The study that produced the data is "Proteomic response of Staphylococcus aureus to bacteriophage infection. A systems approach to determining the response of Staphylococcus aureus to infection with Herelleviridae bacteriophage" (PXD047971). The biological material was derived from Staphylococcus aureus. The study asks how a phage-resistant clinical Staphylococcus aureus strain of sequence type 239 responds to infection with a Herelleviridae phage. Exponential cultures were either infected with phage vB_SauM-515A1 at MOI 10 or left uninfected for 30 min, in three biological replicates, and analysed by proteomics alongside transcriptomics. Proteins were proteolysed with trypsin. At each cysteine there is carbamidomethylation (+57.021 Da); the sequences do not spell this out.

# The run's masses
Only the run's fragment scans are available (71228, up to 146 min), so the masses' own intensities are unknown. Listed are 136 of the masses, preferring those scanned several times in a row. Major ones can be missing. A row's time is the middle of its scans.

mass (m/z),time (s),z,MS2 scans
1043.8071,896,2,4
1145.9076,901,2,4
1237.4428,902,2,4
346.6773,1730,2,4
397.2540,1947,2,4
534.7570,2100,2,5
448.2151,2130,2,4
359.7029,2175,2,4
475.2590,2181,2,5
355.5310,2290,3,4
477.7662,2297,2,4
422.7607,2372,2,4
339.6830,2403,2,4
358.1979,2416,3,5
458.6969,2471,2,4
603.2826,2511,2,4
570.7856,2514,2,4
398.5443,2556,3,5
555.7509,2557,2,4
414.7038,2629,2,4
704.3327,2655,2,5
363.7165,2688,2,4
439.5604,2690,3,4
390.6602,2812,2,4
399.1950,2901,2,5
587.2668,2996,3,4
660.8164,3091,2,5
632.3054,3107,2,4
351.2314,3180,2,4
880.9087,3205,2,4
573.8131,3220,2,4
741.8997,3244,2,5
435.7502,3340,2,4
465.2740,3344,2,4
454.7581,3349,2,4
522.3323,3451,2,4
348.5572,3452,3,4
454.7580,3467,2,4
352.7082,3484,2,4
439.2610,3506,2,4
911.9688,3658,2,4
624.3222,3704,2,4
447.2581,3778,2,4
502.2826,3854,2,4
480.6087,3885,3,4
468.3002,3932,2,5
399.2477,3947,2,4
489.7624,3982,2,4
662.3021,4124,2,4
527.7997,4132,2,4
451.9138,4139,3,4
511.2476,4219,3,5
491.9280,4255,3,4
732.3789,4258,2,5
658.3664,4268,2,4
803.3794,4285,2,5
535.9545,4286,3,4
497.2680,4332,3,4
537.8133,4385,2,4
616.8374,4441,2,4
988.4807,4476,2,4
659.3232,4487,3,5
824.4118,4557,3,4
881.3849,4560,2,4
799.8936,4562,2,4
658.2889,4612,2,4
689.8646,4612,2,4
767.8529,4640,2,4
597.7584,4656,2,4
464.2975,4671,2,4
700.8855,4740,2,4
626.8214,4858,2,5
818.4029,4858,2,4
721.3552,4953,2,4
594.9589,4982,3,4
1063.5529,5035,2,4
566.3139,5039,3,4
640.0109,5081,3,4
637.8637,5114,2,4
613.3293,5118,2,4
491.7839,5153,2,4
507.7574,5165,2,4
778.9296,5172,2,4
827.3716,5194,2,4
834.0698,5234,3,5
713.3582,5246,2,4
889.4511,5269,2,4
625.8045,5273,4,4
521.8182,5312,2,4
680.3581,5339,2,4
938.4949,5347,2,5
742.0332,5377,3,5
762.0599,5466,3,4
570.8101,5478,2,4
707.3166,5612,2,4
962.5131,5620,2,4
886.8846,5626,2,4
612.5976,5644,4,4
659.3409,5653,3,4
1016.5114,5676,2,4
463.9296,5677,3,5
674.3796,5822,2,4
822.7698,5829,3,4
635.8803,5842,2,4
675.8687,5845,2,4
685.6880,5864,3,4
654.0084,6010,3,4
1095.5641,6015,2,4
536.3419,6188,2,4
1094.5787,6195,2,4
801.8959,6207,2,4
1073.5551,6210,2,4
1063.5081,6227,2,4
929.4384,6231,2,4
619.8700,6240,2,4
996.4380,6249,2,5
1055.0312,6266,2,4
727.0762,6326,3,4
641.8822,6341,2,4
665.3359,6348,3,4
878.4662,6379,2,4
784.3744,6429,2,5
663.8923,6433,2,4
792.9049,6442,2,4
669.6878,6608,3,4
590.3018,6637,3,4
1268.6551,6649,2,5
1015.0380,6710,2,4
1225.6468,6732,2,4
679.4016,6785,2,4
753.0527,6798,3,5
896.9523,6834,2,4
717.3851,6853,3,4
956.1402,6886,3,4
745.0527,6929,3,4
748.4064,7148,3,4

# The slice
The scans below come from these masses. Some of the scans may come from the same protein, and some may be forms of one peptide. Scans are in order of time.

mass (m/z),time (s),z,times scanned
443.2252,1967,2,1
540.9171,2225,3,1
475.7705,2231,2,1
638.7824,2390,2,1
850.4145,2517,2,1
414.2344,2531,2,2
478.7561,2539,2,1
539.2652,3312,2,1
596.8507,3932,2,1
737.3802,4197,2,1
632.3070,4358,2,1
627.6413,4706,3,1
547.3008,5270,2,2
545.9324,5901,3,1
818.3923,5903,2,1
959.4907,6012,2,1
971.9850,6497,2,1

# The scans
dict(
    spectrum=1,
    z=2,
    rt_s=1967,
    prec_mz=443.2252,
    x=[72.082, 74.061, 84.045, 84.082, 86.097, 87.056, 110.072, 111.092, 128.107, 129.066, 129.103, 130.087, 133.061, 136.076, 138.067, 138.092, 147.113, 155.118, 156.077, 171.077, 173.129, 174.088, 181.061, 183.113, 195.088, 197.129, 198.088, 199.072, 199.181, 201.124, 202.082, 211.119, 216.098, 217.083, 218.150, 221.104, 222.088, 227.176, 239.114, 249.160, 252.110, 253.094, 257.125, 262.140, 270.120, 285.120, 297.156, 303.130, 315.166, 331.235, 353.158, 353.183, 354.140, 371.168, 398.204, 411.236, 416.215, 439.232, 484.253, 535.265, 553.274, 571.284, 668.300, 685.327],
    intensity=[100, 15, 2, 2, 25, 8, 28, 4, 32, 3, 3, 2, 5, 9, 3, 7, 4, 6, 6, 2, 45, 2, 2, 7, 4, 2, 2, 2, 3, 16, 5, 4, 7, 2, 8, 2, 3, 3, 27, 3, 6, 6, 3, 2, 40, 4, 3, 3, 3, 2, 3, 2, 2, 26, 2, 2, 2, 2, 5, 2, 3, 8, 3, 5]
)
Ion assignments:
- 133.06: y1 +N
- 270.12: y2 +H
- 371.17: y3 +T
- 484.25: y4 +I
- 571.28: y5 +S
- 685.33: y6 +N
- 201.12: b2 +VT
- 315.17: b3 +N
- 252.11: y2-H2O
- 253.09: y2-NH3
- 353.16: y3-H2O
- 354.14: y3-NH3
- 553.27: y5-H2O
- 668.30: y6-NH3
- 183.11: b2-H2O
- 297.16: b3-H2O
- 173.13: a2
- 174.09: NS-CO internal
- 198.09: TN-H2O internal
- 202.08: NS internal
- 211.12: TH-CO internal
- 216.10: TN internal
- 221.10: TH-H2O internal
- 239.11: TH internal
- 285.12: TNS-H2O internal
- 303.13: TNS internal
- 416.22: TNSI internal
- 439.23: SITH internal
- 72.08: imm V
- 74.06: imm T
- 86.10: imm L/I
- 87.06: imm N
- 110.07: imm H
ID: VTNSITHN
Confidence: 99%

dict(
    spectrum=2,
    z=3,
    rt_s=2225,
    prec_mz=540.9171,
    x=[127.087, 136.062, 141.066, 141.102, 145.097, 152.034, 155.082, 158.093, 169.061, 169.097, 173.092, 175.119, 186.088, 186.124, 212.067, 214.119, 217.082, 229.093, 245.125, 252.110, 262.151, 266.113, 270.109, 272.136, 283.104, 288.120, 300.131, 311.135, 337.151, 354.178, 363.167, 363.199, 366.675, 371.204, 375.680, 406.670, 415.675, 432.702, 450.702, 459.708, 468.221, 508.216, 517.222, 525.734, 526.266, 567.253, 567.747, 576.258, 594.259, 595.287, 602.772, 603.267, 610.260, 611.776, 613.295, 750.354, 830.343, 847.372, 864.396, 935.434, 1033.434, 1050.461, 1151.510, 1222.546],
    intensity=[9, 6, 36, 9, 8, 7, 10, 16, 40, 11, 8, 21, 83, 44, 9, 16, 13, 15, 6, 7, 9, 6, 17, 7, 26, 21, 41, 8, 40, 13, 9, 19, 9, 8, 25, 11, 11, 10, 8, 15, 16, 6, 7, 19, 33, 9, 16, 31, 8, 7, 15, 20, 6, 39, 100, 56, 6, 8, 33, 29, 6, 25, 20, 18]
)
Ion assignments:
- 175.12: y1 +R
- 262.15: y2 +S
- 363.20: y3 +T
- 526.27: y4 +Y
- 613.30: y5 +S
- 750.35: y6 +H
- 375.68: y6^2
- 864.40: y7 +N
- 432.70: y7^2
- 935.43: y8 +A
- 468.22: y8^2
- 1050.46: y9 +D
- 525.73: y9^2
- 1151.51: y10 +T
- 576.26: y10^2
- 1222.55: y11 +A
- 611.78: y11^2
- 186.09: b2 +AN
- 300.13: b3 +N
- 245.13: y2-NH3
- 595.29: y5-H2O
- 366.68: y6-H2O^2
- 847.37: y7-NH3
- 459.71: y8-NH3^2
- 1033.43: y9-NH3
- 517.22: y9-NH3^2
- 567.25: y10-H2O^2
- 567.75: y10-NH3^2
- 602.77: y11-H2O^2
- 603.27: y11-NH3^2
- 169.06: b2-NH3
- 283.10: b3-NH3
- 158.09: a2
- 272.14: a3
- 145.10: AT-CO internal
- 155.08: AT-H2O internal
- 173.09: AT internal
- 186.12: NV-CO internal
- 214.12: NV internal
- 217.08: TD internal
- 229.09: NN internal
- 252.11: NH internal
- 270.11: ATD-H2O internal
- 288.12: ATD internal
ID: ANNVATDANHSYTSR
Confidence: 99%

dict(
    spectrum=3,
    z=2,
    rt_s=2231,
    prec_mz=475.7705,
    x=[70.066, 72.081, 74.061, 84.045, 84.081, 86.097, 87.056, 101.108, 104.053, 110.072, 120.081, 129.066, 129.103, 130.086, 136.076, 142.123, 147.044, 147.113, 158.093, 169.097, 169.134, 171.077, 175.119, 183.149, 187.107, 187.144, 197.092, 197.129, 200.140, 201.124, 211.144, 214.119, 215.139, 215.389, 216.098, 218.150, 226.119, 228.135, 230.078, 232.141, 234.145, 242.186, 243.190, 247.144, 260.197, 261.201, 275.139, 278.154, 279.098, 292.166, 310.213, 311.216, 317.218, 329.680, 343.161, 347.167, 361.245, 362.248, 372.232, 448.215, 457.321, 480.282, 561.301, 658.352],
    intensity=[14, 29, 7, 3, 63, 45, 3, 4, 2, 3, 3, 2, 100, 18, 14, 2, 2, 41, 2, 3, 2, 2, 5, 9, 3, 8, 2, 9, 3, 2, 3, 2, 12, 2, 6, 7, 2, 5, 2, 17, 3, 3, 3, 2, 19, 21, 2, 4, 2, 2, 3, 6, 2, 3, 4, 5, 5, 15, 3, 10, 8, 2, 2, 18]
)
Ion assignments:
- 147.11: y1 +K
- 218.15: y2 +A
- 317.22: y3 +V
- 480.28: y4 +Y
- 129.10: y1-H2O
- 130.09: y1-NH3
- 200.14: y2-H2O
- 201.12: y2-NH3
- 226.12: b2-NH3
- 101.11: a1
- 343.16: NLD internal
- 72.08: imm V
- 84.08: imm K-NH3
- 86.10: imm L/I
- 87.06: imm N
- 136.08: imm Y
ID: KNLDYVAK
Confidence: 99%

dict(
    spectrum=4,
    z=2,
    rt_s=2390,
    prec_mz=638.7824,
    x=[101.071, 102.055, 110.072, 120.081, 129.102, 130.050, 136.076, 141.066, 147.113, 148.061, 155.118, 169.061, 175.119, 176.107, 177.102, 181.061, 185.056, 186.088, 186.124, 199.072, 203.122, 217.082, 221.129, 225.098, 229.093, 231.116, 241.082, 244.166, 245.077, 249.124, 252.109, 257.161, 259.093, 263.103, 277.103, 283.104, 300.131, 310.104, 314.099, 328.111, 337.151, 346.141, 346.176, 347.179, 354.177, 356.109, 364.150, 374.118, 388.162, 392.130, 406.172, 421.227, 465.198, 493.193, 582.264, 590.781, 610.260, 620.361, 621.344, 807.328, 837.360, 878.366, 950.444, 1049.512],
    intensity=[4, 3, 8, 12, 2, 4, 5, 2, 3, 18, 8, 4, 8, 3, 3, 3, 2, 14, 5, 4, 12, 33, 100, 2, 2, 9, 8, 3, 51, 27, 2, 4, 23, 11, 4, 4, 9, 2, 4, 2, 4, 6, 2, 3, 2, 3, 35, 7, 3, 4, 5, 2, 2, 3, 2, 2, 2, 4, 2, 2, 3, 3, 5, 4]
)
Compared with scan 2, the neutral mass is about 344.18 Da lighter. Recurring here: that scan's b2 and b3. Moved by the same mass: that scan's y6 to 406.17 (y3 here), y10 to 807.33 (y7 here), y11 to 878.37 (y8 here).
Ion assignments:
- 406.17: y3 +HSY
- 807.33: y7
- 878.37: y8 +A
- 186.09: b2 +AN
- 300.13: b3 +N
- 388.16: y3-H2O
- 169.06: b2-NH3
- 283.10: b3-NH3
- 110.07: imm H
- 136.08: imm Y
ID: ANNVATDANHSY
Confidence: 80%

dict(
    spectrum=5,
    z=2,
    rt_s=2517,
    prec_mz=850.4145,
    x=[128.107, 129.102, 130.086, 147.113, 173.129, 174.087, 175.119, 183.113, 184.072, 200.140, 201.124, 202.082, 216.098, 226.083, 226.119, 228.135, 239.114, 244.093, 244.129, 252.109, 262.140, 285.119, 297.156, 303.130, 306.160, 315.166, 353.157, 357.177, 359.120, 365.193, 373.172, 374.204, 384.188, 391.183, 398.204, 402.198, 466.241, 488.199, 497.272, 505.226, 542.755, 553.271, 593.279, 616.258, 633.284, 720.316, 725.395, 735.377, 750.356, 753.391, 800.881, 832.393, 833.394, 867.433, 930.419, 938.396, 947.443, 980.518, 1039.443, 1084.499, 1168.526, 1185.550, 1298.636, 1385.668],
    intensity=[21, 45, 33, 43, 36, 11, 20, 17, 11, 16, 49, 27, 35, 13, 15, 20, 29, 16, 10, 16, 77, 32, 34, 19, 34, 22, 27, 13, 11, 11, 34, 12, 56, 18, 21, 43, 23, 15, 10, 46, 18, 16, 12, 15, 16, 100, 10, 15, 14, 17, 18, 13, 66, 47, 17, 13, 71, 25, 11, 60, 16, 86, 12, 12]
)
Compared with scan 1, the neutral mass is about 814.38 Da heavier. Shared peaks include that scan's b2 and b3. Moved by the same mass: that scan's y1 to 947.44 (y8 here), y2 to 1084.50 (y9 here), y3 to 1185.55 (y10 here), y4 to 1298.64 (y11 here), y5 to 1385.67 (y12 here).
Ion assignments:
- 147.11: y1 +K
- 262.14: y2 +D
- 391.18: y3 +E
- 505.23: y4 +N
- 633.28: y5 +Q
- 720.32: y6 +S
- 833.39: y7 +I
- 947.44: y8 +N
- 1084.50: y9 +H
- 542.76: y9^2
- 1185.55: y10 +T
- 593.28: y10^2
- 1298.64: y11 +I
- 1385.67: y12 +S
- 750.36: y13^2 +N
- 800.88: y14^2 +T
- 201.12: b2 +VT
- 315.17: b3 +N
- 402.20: b4 +S
- 753.39: b7 +ITH
- 867.43: b8 +N
- 980.52: b9 +I
- 129.10: y1-H2O
- 130.09: y1-NH3
- 244.13: y2-H2O
- 373.17: y3-H2O
- 488.20: y4-NH3
- 616.26: y5-NH3
- 930.42: y8-NH3
- 1168.53: y10-NH3
- 183.11: b2-H2O
- 297.16: b3-H2O
- 384.19: b4-H2O
- 497.27: b5-H2O
- 735.38: b7-H2O
- 173.13: a2
- 374.20: a4
- 725.40: a7
- 174.09: NS-CO internal
- 184.07: NS-H2O internal
- 200.14: NI-CO internal
- 202.08: NS internal
- 216.10: TN internal
- 226.08: NE-H2O internal
- 228.14: NI internal
- 239.11: TH internal
- 244.09: NE internal
- 252.11: HN internal
- 285.12: TNS-H2O internal
- 303.13: TNS internal
- 353.16: THN internal
- 359.12: NED internal
- 365.19: HNI internal
- 466.24: ITHN internal
ID: VTNSITHNISQNEDK
Confidence: 99%

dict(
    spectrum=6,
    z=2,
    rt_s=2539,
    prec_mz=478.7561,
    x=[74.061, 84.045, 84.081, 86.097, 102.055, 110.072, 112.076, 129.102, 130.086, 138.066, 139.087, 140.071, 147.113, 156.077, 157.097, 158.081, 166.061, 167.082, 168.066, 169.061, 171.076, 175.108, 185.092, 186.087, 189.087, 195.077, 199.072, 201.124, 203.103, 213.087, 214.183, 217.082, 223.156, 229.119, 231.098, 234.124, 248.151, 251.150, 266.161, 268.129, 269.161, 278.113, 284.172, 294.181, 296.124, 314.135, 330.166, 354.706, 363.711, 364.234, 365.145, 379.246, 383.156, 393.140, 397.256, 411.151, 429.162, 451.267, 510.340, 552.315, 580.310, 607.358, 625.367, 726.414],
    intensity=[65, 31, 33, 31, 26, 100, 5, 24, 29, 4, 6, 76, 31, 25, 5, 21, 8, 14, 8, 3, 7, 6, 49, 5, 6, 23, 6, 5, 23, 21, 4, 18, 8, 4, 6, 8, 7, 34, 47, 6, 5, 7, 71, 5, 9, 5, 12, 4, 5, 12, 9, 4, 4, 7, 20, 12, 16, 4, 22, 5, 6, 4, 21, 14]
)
Ion assignments:
- 147.11: y1 +K
- 284.17: y2 +H
- 397.26: y3 +L
- 510.34: y4 +L
- 625.37: y5 +D
- 726.41: y6 +T
- 363.71: y6^2
- 231.10: b2 +ET
- 129.10: y1-H2O
- 130.09: y1-NH3
- 266.16: y2-H2O
- 379.25: y3-H2O
- 607.36: y5-H2O
- 354.71: y6-H2O^2
- 213.09: b2-H2O
- 314.14: b3-H2O
- 429.16: b4-H2O
- 102.06: a1
- 203.10: a2
- 189.09: TD-CO internal
- 199.07: TD-H2O internal
- 201.12: DL-CO internal
- 217.08: TD internal
- 223.16: LH-CO internal
- 229.12: DL internal
- 251.15: LH internal
- 330.17: TDL internal
- 364.23: LLH internal
- 74.06: imm T
- 84.05: imm E-H2O
- 84.08: imm K-NH3
- 86.10: imm L/I
- 110.07: imm H
ID: ETTDLLHK
Confidence: 99%

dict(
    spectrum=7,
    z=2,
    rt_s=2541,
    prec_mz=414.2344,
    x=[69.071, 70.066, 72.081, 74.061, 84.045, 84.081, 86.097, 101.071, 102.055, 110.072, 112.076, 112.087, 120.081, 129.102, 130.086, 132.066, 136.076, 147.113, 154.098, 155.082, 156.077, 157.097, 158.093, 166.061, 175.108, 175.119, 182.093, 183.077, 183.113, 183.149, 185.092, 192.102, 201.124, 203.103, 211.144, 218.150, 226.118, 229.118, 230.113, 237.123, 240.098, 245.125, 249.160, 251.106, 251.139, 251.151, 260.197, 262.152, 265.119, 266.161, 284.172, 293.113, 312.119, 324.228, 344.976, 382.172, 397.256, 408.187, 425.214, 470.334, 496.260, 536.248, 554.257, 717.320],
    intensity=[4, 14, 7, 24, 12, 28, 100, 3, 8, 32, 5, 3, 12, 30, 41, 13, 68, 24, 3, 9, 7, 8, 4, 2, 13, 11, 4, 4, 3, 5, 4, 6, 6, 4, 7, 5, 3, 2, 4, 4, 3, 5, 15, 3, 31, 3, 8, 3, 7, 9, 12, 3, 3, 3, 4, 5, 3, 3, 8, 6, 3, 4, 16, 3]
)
Relative to scan 6, the neutral mass is about 129.04 Da lighter. Shared peaks include scan 6's y1, y2 and y3.
Ion assignments:
- 147.11: y1 +K
- 284.17: y2 +H
- 397.26: y3 +L
- 203.10: b2 +TT
- 129.10: y1-H2O
- 130.09: y1-NH3
- 266.16: y2-H2O
- 185.09: b2-H2O
- 74.06: a1
- 175.11: a2
- 84.08: imm K-NH3
- 86.10: imm L/I
- 110.07: imm H
ID: TTDLLHK
Confidence: 85%

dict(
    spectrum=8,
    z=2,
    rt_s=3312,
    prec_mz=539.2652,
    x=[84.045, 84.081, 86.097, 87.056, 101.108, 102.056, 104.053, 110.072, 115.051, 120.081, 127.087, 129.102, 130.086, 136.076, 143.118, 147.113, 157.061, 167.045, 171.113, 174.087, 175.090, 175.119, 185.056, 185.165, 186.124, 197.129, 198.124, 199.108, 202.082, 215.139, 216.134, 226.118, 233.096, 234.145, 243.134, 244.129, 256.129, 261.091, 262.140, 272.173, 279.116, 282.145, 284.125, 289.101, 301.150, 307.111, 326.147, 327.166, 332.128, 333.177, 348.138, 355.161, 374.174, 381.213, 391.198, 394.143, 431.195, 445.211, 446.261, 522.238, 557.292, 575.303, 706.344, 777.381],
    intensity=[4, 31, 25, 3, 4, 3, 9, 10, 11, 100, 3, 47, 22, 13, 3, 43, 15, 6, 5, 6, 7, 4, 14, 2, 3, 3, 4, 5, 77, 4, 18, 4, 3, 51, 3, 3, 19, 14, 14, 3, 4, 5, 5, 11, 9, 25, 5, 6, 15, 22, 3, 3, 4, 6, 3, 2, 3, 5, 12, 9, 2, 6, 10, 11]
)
Ion assignments:
- 147.11: y1 +K
- 262.14: y2 +D
- 333.18: y3 +A
- 446.26: y4 +I
- 575.30: y5 +E
- 706.34: y6 +M
- 777.38: y7 +A
- 202.08: b2 +SN
- 301.15: b3 +V
- 129.10: y1-H2O
- 130.09: y1-NH3
- 244.13: y2-H2O
- 557.29: y5-H2O
- 185.06: b2-NH3
- 284.13: b3-NH3
- 355.16: b4-NH3
- 174.09: a2
- 332.13: AME internal
- 374.17: MEI internal
- 431.20: VAME internal
- 445.21: AMEI internal
- 84.05: imm E-H2O
- 84.08: imm K-NH3
- 86.10: imm L/I
- 87.06: imm N
- 101.11: imm K
- 102.06: imm E
- 104.05: imm M
ID: SNVAMEIADK
Confidence: 99%

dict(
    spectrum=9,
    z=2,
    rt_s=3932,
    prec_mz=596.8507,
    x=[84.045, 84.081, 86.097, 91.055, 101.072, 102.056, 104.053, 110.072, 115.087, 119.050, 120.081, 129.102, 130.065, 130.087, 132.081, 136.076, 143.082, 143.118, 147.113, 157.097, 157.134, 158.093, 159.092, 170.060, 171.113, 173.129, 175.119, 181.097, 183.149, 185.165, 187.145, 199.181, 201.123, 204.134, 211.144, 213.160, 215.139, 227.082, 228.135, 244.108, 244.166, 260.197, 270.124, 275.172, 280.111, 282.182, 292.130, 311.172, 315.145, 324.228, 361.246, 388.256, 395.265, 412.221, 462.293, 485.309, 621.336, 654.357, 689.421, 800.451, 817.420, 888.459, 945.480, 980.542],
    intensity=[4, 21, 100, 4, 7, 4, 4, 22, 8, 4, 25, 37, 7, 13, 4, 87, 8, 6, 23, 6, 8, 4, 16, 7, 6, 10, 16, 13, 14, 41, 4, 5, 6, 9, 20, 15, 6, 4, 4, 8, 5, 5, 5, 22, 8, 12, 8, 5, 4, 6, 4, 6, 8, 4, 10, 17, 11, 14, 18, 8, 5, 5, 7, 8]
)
Ion assignments:
- 147.11: y1 +K
- 260.20: y2 +I
- 361.25: y3 +T
- 462.29: y4 +T
- 689.42: y7 +GGI
- 980.54: y9 +YQ
- 213.16: b2 +LV
- 129.10: y1-H2O
- 130.09: y1-NH3
- 800.45: y8-NH3
- 185.17: a2
- 143.12: GI-CO internal
- 171.11: GI internal
- 187.15: IT-CO internal
- 215.14: IT internal
- 228.14: GGI internal
- 292.13: YQ internal
- 84.05: imm Q-NH3
- 84.08: imm K-NH3
- 86.10: imm L/I
- 101.07: imm Q
- 136.08: imm Y
ID: LVYQGGITTIK
Confidence: 99%

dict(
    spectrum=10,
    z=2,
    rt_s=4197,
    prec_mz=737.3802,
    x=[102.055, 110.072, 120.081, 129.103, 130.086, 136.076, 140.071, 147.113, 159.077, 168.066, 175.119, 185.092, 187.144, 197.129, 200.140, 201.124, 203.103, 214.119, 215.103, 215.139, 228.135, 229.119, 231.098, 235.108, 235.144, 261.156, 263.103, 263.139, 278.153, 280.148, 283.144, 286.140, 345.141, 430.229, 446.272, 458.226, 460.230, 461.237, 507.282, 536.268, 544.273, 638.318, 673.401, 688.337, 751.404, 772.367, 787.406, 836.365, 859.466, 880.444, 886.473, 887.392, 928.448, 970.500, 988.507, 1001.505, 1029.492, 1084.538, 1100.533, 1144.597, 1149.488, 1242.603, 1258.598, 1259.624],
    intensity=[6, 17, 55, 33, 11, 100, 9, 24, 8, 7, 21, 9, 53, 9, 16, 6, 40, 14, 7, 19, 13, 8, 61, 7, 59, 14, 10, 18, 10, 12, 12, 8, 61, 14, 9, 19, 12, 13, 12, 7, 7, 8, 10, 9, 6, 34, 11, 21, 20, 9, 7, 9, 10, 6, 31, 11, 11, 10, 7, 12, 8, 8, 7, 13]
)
Ion assignments:
- 175.12: y1 +R
- 446.27: y4 +GIT
- 673.40: y6 +VQ
- 859.47: y8 +GQ(+0.98)
- 988.51: y9 +E
- 1144.60: y11 +GV
- 1259.62: y12 +D
- 215.14: b2 +TL
- 970.50: y9-H2O
- 1242.60: y12-NH3
- 197.13: b2-H2O
- 187.14: a2
- 286.14: LDG internal
- 102.06: imm E
ID: TLDGVEGQ(+0.98)VQGITR
Confidence: 95%

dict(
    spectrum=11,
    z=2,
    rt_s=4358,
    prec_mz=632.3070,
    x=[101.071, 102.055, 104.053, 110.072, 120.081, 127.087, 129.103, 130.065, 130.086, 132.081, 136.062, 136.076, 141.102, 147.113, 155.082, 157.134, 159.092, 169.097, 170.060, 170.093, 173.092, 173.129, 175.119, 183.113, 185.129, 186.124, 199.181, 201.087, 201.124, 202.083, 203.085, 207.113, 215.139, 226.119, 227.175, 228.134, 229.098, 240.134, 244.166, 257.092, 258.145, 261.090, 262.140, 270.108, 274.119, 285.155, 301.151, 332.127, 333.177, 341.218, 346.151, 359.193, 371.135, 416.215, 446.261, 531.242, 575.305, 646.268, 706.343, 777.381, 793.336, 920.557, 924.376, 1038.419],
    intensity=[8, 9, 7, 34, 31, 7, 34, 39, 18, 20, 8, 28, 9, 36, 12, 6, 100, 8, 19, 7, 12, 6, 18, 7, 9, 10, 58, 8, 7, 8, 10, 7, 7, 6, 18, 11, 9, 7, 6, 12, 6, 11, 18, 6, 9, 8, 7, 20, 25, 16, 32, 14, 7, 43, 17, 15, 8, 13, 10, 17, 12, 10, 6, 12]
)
Compared with scan 8, this peptide measures about 186.08 Da heavier. Recurring here: that scan's y1, y2, y3, y4, y5, y6 and y7.
Ion assignments:
- 147.11: y1 +K
- 262.14: y2 +D
- 333.18: y3 +A
- 446.26: y4 +I
- 575.31: y5 +E
- 706.34: y6 +M
- 777.38: y7 +A
- 274.12: b2 +WS
- 129.10: y1-H2O
- 130.09: y1-NH3
- 371.14: b3-NH3
- 285.16: NVA internal
- 301.15: SNV internal
- 332.13: AME internal
- 102.06: imm E
- 104.05: imm M
- 159.09: imm W
ID: WSNVAMEIADK
Confidence: 99%

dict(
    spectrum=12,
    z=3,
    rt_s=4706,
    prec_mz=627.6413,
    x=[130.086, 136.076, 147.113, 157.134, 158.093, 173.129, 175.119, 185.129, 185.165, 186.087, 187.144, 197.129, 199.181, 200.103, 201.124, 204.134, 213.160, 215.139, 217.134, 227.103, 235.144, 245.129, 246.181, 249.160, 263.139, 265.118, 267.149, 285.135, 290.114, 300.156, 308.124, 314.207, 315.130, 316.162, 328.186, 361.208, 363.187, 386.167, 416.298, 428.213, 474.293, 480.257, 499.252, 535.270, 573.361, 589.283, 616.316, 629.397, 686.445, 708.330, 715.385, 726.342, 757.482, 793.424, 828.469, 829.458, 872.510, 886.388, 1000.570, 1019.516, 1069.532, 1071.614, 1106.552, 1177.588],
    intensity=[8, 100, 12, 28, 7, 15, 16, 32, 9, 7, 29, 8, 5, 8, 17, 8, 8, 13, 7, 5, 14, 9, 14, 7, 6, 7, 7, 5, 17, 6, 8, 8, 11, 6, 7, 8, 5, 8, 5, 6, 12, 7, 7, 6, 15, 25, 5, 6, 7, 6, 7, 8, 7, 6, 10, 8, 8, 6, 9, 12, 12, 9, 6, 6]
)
Ion assignments:
- 147.11: y1 +K
- 363.19: y3 +TD
- 589.28: y5 +PE
- 726.34: y6 +H
- 1069.53: y9 +PFV
- 535.27: y9^2
- 308.12: b3 +GSY
- 130.09: y1-NH3
- 708.33: y6-H2O
- 290.11: b3-H2O
- 136.08: imm Y
ID: GSYIVYEPFVHPETDK
Confidence: 90%
Another precursor seems to contribute: IAAGADAIVLDVK/2 at m/z 628.36, with b2 185.13, y2 246.18, y3 361.21, y4 474.29, b6 499.25, y5 573.36, y6 686.45, y7 757.48, y8 872.51, y10 1000.57

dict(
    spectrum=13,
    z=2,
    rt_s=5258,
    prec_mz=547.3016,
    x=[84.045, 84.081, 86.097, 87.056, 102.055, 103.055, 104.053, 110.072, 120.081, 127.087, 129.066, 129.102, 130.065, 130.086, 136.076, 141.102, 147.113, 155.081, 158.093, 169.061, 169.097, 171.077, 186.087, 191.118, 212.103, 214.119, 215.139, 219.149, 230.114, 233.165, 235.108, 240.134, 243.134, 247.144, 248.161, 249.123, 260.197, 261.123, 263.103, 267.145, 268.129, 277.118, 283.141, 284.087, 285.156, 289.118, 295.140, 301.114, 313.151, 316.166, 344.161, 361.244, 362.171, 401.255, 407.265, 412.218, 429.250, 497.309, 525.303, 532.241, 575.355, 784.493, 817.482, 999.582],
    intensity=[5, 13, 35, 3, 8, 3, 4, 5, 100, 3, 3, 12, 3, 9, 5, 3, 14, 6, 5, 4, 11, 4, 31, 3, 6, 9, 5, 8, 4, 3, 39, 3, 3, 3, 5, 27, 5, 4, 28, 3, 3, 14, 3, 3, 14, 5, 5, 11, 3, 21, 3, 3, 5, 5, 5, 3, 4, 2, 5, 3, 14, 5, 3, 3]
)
Ion assignments:
- 147.11: y1 +K
- 260.20: y2 +I
- 407.27: y3 +F
- 575.36: y5 +PA
- 817.48: y7 +LE
- 277.12: b2 +FE
- 129.10: y1-H2O
- 130.09: y1-NH3
- 249.12: a2
- 316.17: PAF internal
- 429.25: PAFI internal
- 84.05: imm E-H2O
- 84.08: imm K-NH3
- 86.10: imm L/I
- 102.06: imm E
- 120.08: imm F
ID: FELEPAFIK
Confidence: 99%

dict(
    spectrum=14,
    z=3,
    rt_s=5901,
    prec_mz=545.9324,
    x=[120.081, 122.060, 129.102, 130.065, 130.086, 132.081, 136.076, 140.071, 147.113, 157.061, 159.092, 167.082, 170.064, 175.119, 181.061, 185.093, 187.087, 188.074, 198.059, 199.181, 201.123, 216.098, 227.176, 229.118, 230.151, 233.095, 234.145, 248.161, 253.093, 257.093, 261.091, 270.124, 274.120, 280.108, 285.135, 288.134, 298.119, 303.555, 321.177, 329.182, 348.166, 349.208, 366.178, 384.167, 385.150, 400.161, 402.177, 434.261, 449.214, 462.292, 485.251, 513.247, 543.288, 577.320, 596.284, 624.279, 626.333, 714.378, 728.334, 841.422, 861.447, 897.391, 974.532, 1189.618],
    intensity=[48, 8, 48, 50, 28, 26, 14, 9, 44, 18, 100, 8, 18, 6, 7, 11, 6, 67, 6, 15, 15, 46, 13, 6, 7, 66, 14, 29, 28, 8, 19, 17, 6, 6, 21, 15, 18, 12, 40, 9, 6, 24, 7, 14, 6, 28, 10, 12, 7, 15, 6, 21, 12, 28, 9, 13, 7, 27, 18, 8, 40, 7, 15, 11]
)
Ion assignments:
- 147.11: y1 +K
- 248.16: y2 +T
- 349.21: y3 +T
- 462.29: y4 +I
- 577.32: y5 +D
- 714.38: y6 +H
- 861.45: y7 +F
- 974.53: y8 +I
- 1189.62: y10 +SQ
- 261.09: b2 +ME
- 129.10: y1-H2O
- 130.09: y1-NH3
- 230.15: y2-H2O
- 543.29: y9-NH3^2
- 233.10: a2
- 329.18: SQI internal
- 366.18: HDI internal
- 384.17: WSQ-H2O internal
- 400.16: FHD internal
- 402.18: WSQ internal
- 513.25: IFHD internal
- 120.08: imm F
- 159.09: imm W
ID: MEWSQIFHDITTK
Confidence: 99%

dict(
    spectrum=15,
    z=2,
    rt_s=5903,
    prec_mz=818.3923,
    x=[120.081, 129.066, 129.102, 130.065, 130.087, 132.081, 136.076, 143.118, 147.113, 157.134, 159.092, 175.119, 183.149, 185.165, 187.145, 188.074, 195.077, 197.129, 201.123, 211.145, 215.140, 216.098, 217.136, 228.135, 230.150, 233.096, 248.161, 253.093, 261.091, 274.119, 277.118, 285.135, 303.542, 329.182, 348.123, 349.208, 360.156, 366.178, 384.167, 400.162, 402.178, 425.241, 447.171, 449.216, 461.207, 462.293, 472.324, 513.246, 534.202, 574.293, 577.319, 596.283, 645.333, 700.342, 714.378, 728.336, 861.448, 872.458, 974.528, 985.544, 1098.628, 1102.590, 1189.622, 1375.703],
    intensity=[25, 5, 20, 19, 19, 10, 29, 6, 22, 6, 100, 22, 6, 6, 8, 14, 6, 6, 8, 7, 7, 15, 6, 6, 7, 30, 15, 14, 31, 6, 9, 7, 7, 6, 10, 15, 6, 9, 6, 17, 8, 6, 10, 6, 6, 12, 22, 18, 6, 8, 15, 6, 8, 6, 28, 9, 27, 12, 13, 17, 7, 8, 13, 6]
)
The same neutral mass as scan 14, at another charge and at about the same time. Recurring here: that scan's y2, y3, y4, y5, y6, y7, y8 and y10.
Ion assignments:
- 147.11: y1 +K
- 248.16: y2 +T
- 349.21: y3 +T
- 462.29: y4 +I
- 577.32: y5 +D
- 714.38: y6 +H
- 861.45: y7 +F
- 974.53: y8 +I
- 1102.59: y9 +Q
- 1189.62: y10 +S
- 1375.70: y11 +W
- 261.09: b2 +ME
- 447.17: b3 +W
- 534.20: b4 +S
- 129.10: y1-H2O
- 130.09: y1-NH3
- 230.15: y2-H2O
- 233.10: a2
- 187.15: IT-CO internal
- 197.13: IT-H2O internal
- 215.14: IT internal
- 216.10: SQ internal
- 253.09: HD internal
- 274.12: WS internal
- 285.14: FH internal
- 329.18: SQI internal
- 366.18: HDI internal
- 384.17: WSQ-H2O internal
- 400.16: FHD internal
- 402.18: WSQ internal
- 513.25: IFHD internal
- 120.08: imm F
- 159.09: imm W
ID: MEWSQIFHDITTK
Confidence: 99%

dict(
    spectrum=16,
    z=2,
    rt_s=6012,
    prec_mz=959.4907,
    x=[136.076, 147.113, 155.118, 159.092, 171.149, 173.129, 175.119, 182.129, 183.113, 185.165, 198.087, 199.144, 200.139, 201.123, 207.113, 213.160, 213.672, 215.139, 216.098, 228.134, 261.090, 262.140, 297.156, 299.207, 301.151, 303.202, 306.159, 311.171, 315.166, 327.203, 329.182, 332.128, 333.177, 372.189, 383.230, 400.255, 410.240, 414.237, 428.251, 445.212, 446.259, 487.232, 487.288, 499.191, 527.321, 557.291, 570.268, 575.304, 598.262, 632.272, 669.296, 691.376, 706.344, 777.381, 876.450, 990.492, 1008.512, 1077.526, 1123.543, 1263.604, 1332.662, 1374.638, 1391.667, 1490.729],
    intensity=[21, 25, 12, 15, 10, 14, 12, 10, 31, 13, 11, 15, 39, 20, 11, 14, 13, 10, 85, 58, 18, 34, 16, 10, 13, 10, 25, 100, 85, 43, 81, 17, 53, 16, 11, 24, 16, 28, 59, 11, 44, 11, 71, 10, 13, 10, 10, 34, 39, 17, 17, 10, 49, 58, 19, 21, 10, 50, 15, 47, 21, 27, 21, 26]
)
Relative to scan 11, the neutral mass is about 654.37 Da heavier. The peaks in common include that scan's y1, y2, y3, y4, y5, y6 and y7.
Ion assignments:
- 147.11: y1 +K
- 262.14: y2 +D
- 333.18: y3 +A
- 446.26: y4 +I
- 575.30: y5 +E
- 706.34: y6 +M
- 777.38: y7 +A
- 876.45: y8 +V
- 990.49: y9 +N
- 1077.53: y10 +S
- 1263.60: y11 +W
- 1391.67: y12 +Q
- 1490.73: y13 +V
- 201.12: b2 +IS
- 329.18: b3 +Q
- 428.25: b4 +V
- 527.32: b5 +V
- 315.17: y3-H2O
- 557.29: y5-H2O
- 487.23: y9-NH3^2
- 1374.64: y12-NH3
- 183.11: b2-H2O
- 311.17: b3-H2O
- 410.24: b4-H2O
- 173.13: a2
- 400.26: a4
- 171.15: VV-CO internal
- 198.09: SQ-H2O internal
- 199.14: VV internal
- 200.14: QV-CO internal
- 216.10: SQ internal
- 228.13: QV internal
- 261.09: ME internal
- 301.15: SNV internal
- 327.20: QVV internal
- 332.13: AME internal
- 372.19: SNVA internal
- 414.24: SQVV internal
- 445.21: AMEI internal
- 159.09: imm W
ID: ISQVVQWSNVAMEIADK
Confidence: 99%

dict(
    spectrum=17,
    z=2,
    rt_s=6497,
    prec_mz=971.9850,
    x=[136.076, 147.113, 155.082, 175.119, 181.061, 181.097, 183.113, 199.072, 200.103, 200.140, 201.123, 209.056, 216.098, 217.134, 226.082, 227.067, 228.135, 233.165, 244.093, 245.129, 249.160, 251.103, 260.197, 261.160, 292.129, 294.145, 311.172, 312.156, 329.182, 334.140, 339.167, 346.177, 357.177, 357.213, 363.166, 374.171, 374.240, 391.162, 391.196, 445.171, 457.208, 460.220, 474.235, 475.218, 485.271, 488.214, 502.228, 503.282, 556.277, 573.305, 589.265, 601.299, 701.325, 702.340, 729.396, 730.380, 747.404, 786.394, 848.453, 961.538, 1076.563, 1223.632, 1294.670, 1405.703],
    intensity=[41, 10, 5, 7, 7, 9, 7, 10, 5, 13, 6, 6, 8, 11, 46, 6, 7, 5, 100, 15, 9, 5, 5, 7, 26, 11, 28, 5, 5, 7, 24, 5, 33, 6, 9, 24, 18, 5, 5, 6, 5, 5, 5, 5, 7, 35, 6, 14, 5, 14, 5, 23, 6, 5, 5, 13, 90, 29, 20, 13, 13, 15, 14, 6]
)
Ion assignments:
- 147.11: y1 +K
- 260.20: y2 +I
- 374.24: y3 +N
- 503.28: y4 +E
- 747.40: y6 +PF
- 848.45: y7 +T
- 961.54: y8 +L
- 1076.56: y9 +D
- 1223.63: y10 +F
- 1294.67: y11 +A
- 244.09: b2 +EN
- 357.18: b3 +I
- 357.21: y3-NH3
- 485.27: y4-H2O
- 729.40: y6-H2O
- 730.38: y6-NH3
- 1405.70: y12-NH3
- 226.08: b2-H2O
- 227.07: b2-NH3
- 339.17: b3-H2O
- 502.23: b4-H2O
- 701.33: b6-H2O
- 216.10: a2
- 329.18: a3
- 200.10: QA internal
- 200.14: NI-CO internal
- 217.13: PF-CO internal
- 228.14: NI internal
- 245.13: PF internal
- 292.13: YQ internal
- 334.14: AFD internal
- 346.18: TPF internal
- 363.17: YQA internal
- 374.17: PFE internal
- 391.16: FEN internal
- 391.20: NIY internal
- 475.22: TPFE internal
- 488.21: PFEN internal
- 601.30: PFENI internal
- 136.08: imm Y
ID: ENIYQAFDLTPFENIK picked at isotope +1
Confidence: 99%

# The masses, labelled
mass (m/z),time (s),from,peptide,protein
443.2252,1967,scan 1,VTNSITHN,SAV1739
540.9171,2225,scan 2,ANNVATDANHSYTSR,SAV1739
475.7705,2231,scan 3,KNLDYVAK,SAV1739
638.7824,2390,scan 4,ANNVATDANHSY (uncertain),"SAV1739, if the peptide is right"
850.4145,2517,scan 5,VTNSITHNISQNEDK,SAV1739
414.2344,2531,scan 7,TTDLLHK,SAV1739
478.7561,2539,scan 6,ETTDLLHK,SAV1739
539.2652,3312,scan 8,SNVAMEIADK,SAV1739
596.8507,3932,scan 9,LVYQGGITTIK,Peptidase (W8TSP5)
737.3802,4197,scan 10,TLDGVEGQ(+0.98)VQGITR,SAV1739
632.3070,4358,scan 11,WSNVAMEIADK,SAV1739
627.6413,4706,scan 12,GSYIVYEPFVHPETDK,Peptidase (W8TSP5)
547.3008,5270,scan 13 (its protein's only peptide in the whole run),FELEPAFIK,Phage protein (A0A2S6D6R5) (rests on one peptide)
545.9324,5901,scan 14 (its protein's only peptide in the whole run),MEWSQIFHDITTK,ung (rests on one peptide)
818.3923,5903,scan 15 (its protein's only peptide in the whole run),MEWSQIFHDITTK,ung (rests on one peptide)
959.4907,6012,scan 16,ISQVVQWSNVAMEIADK,SAV1739
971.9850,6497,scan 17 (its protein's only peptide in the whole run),ENIYQAFDLTPFENIK picked at isotope +1,ung (rests on one peptide)

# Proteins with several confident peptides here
- Scans 1, 2, 3, 5, 6, 7, 8, 10, 11 and 16: 10 peptides of UPF0478 protein SAV1739 (SAV1739, Q99TC5). These scans cover residues 32-61, 100-131 and 146-160 of its 163 residues. Scan 4 may belong here too.
- Scans 9 and 12: 2 peptides of Peptidase (ACR79_02040, W8TSP5). These scans cover residues 52-67 and 70-80 of its 104 residues.
- Scans 14, 15 and 17: 2 peptides of Uracil-DNA glycosylase (ung, P67075). These scans cover residues 1-13 and 37-52 of its 218 residues.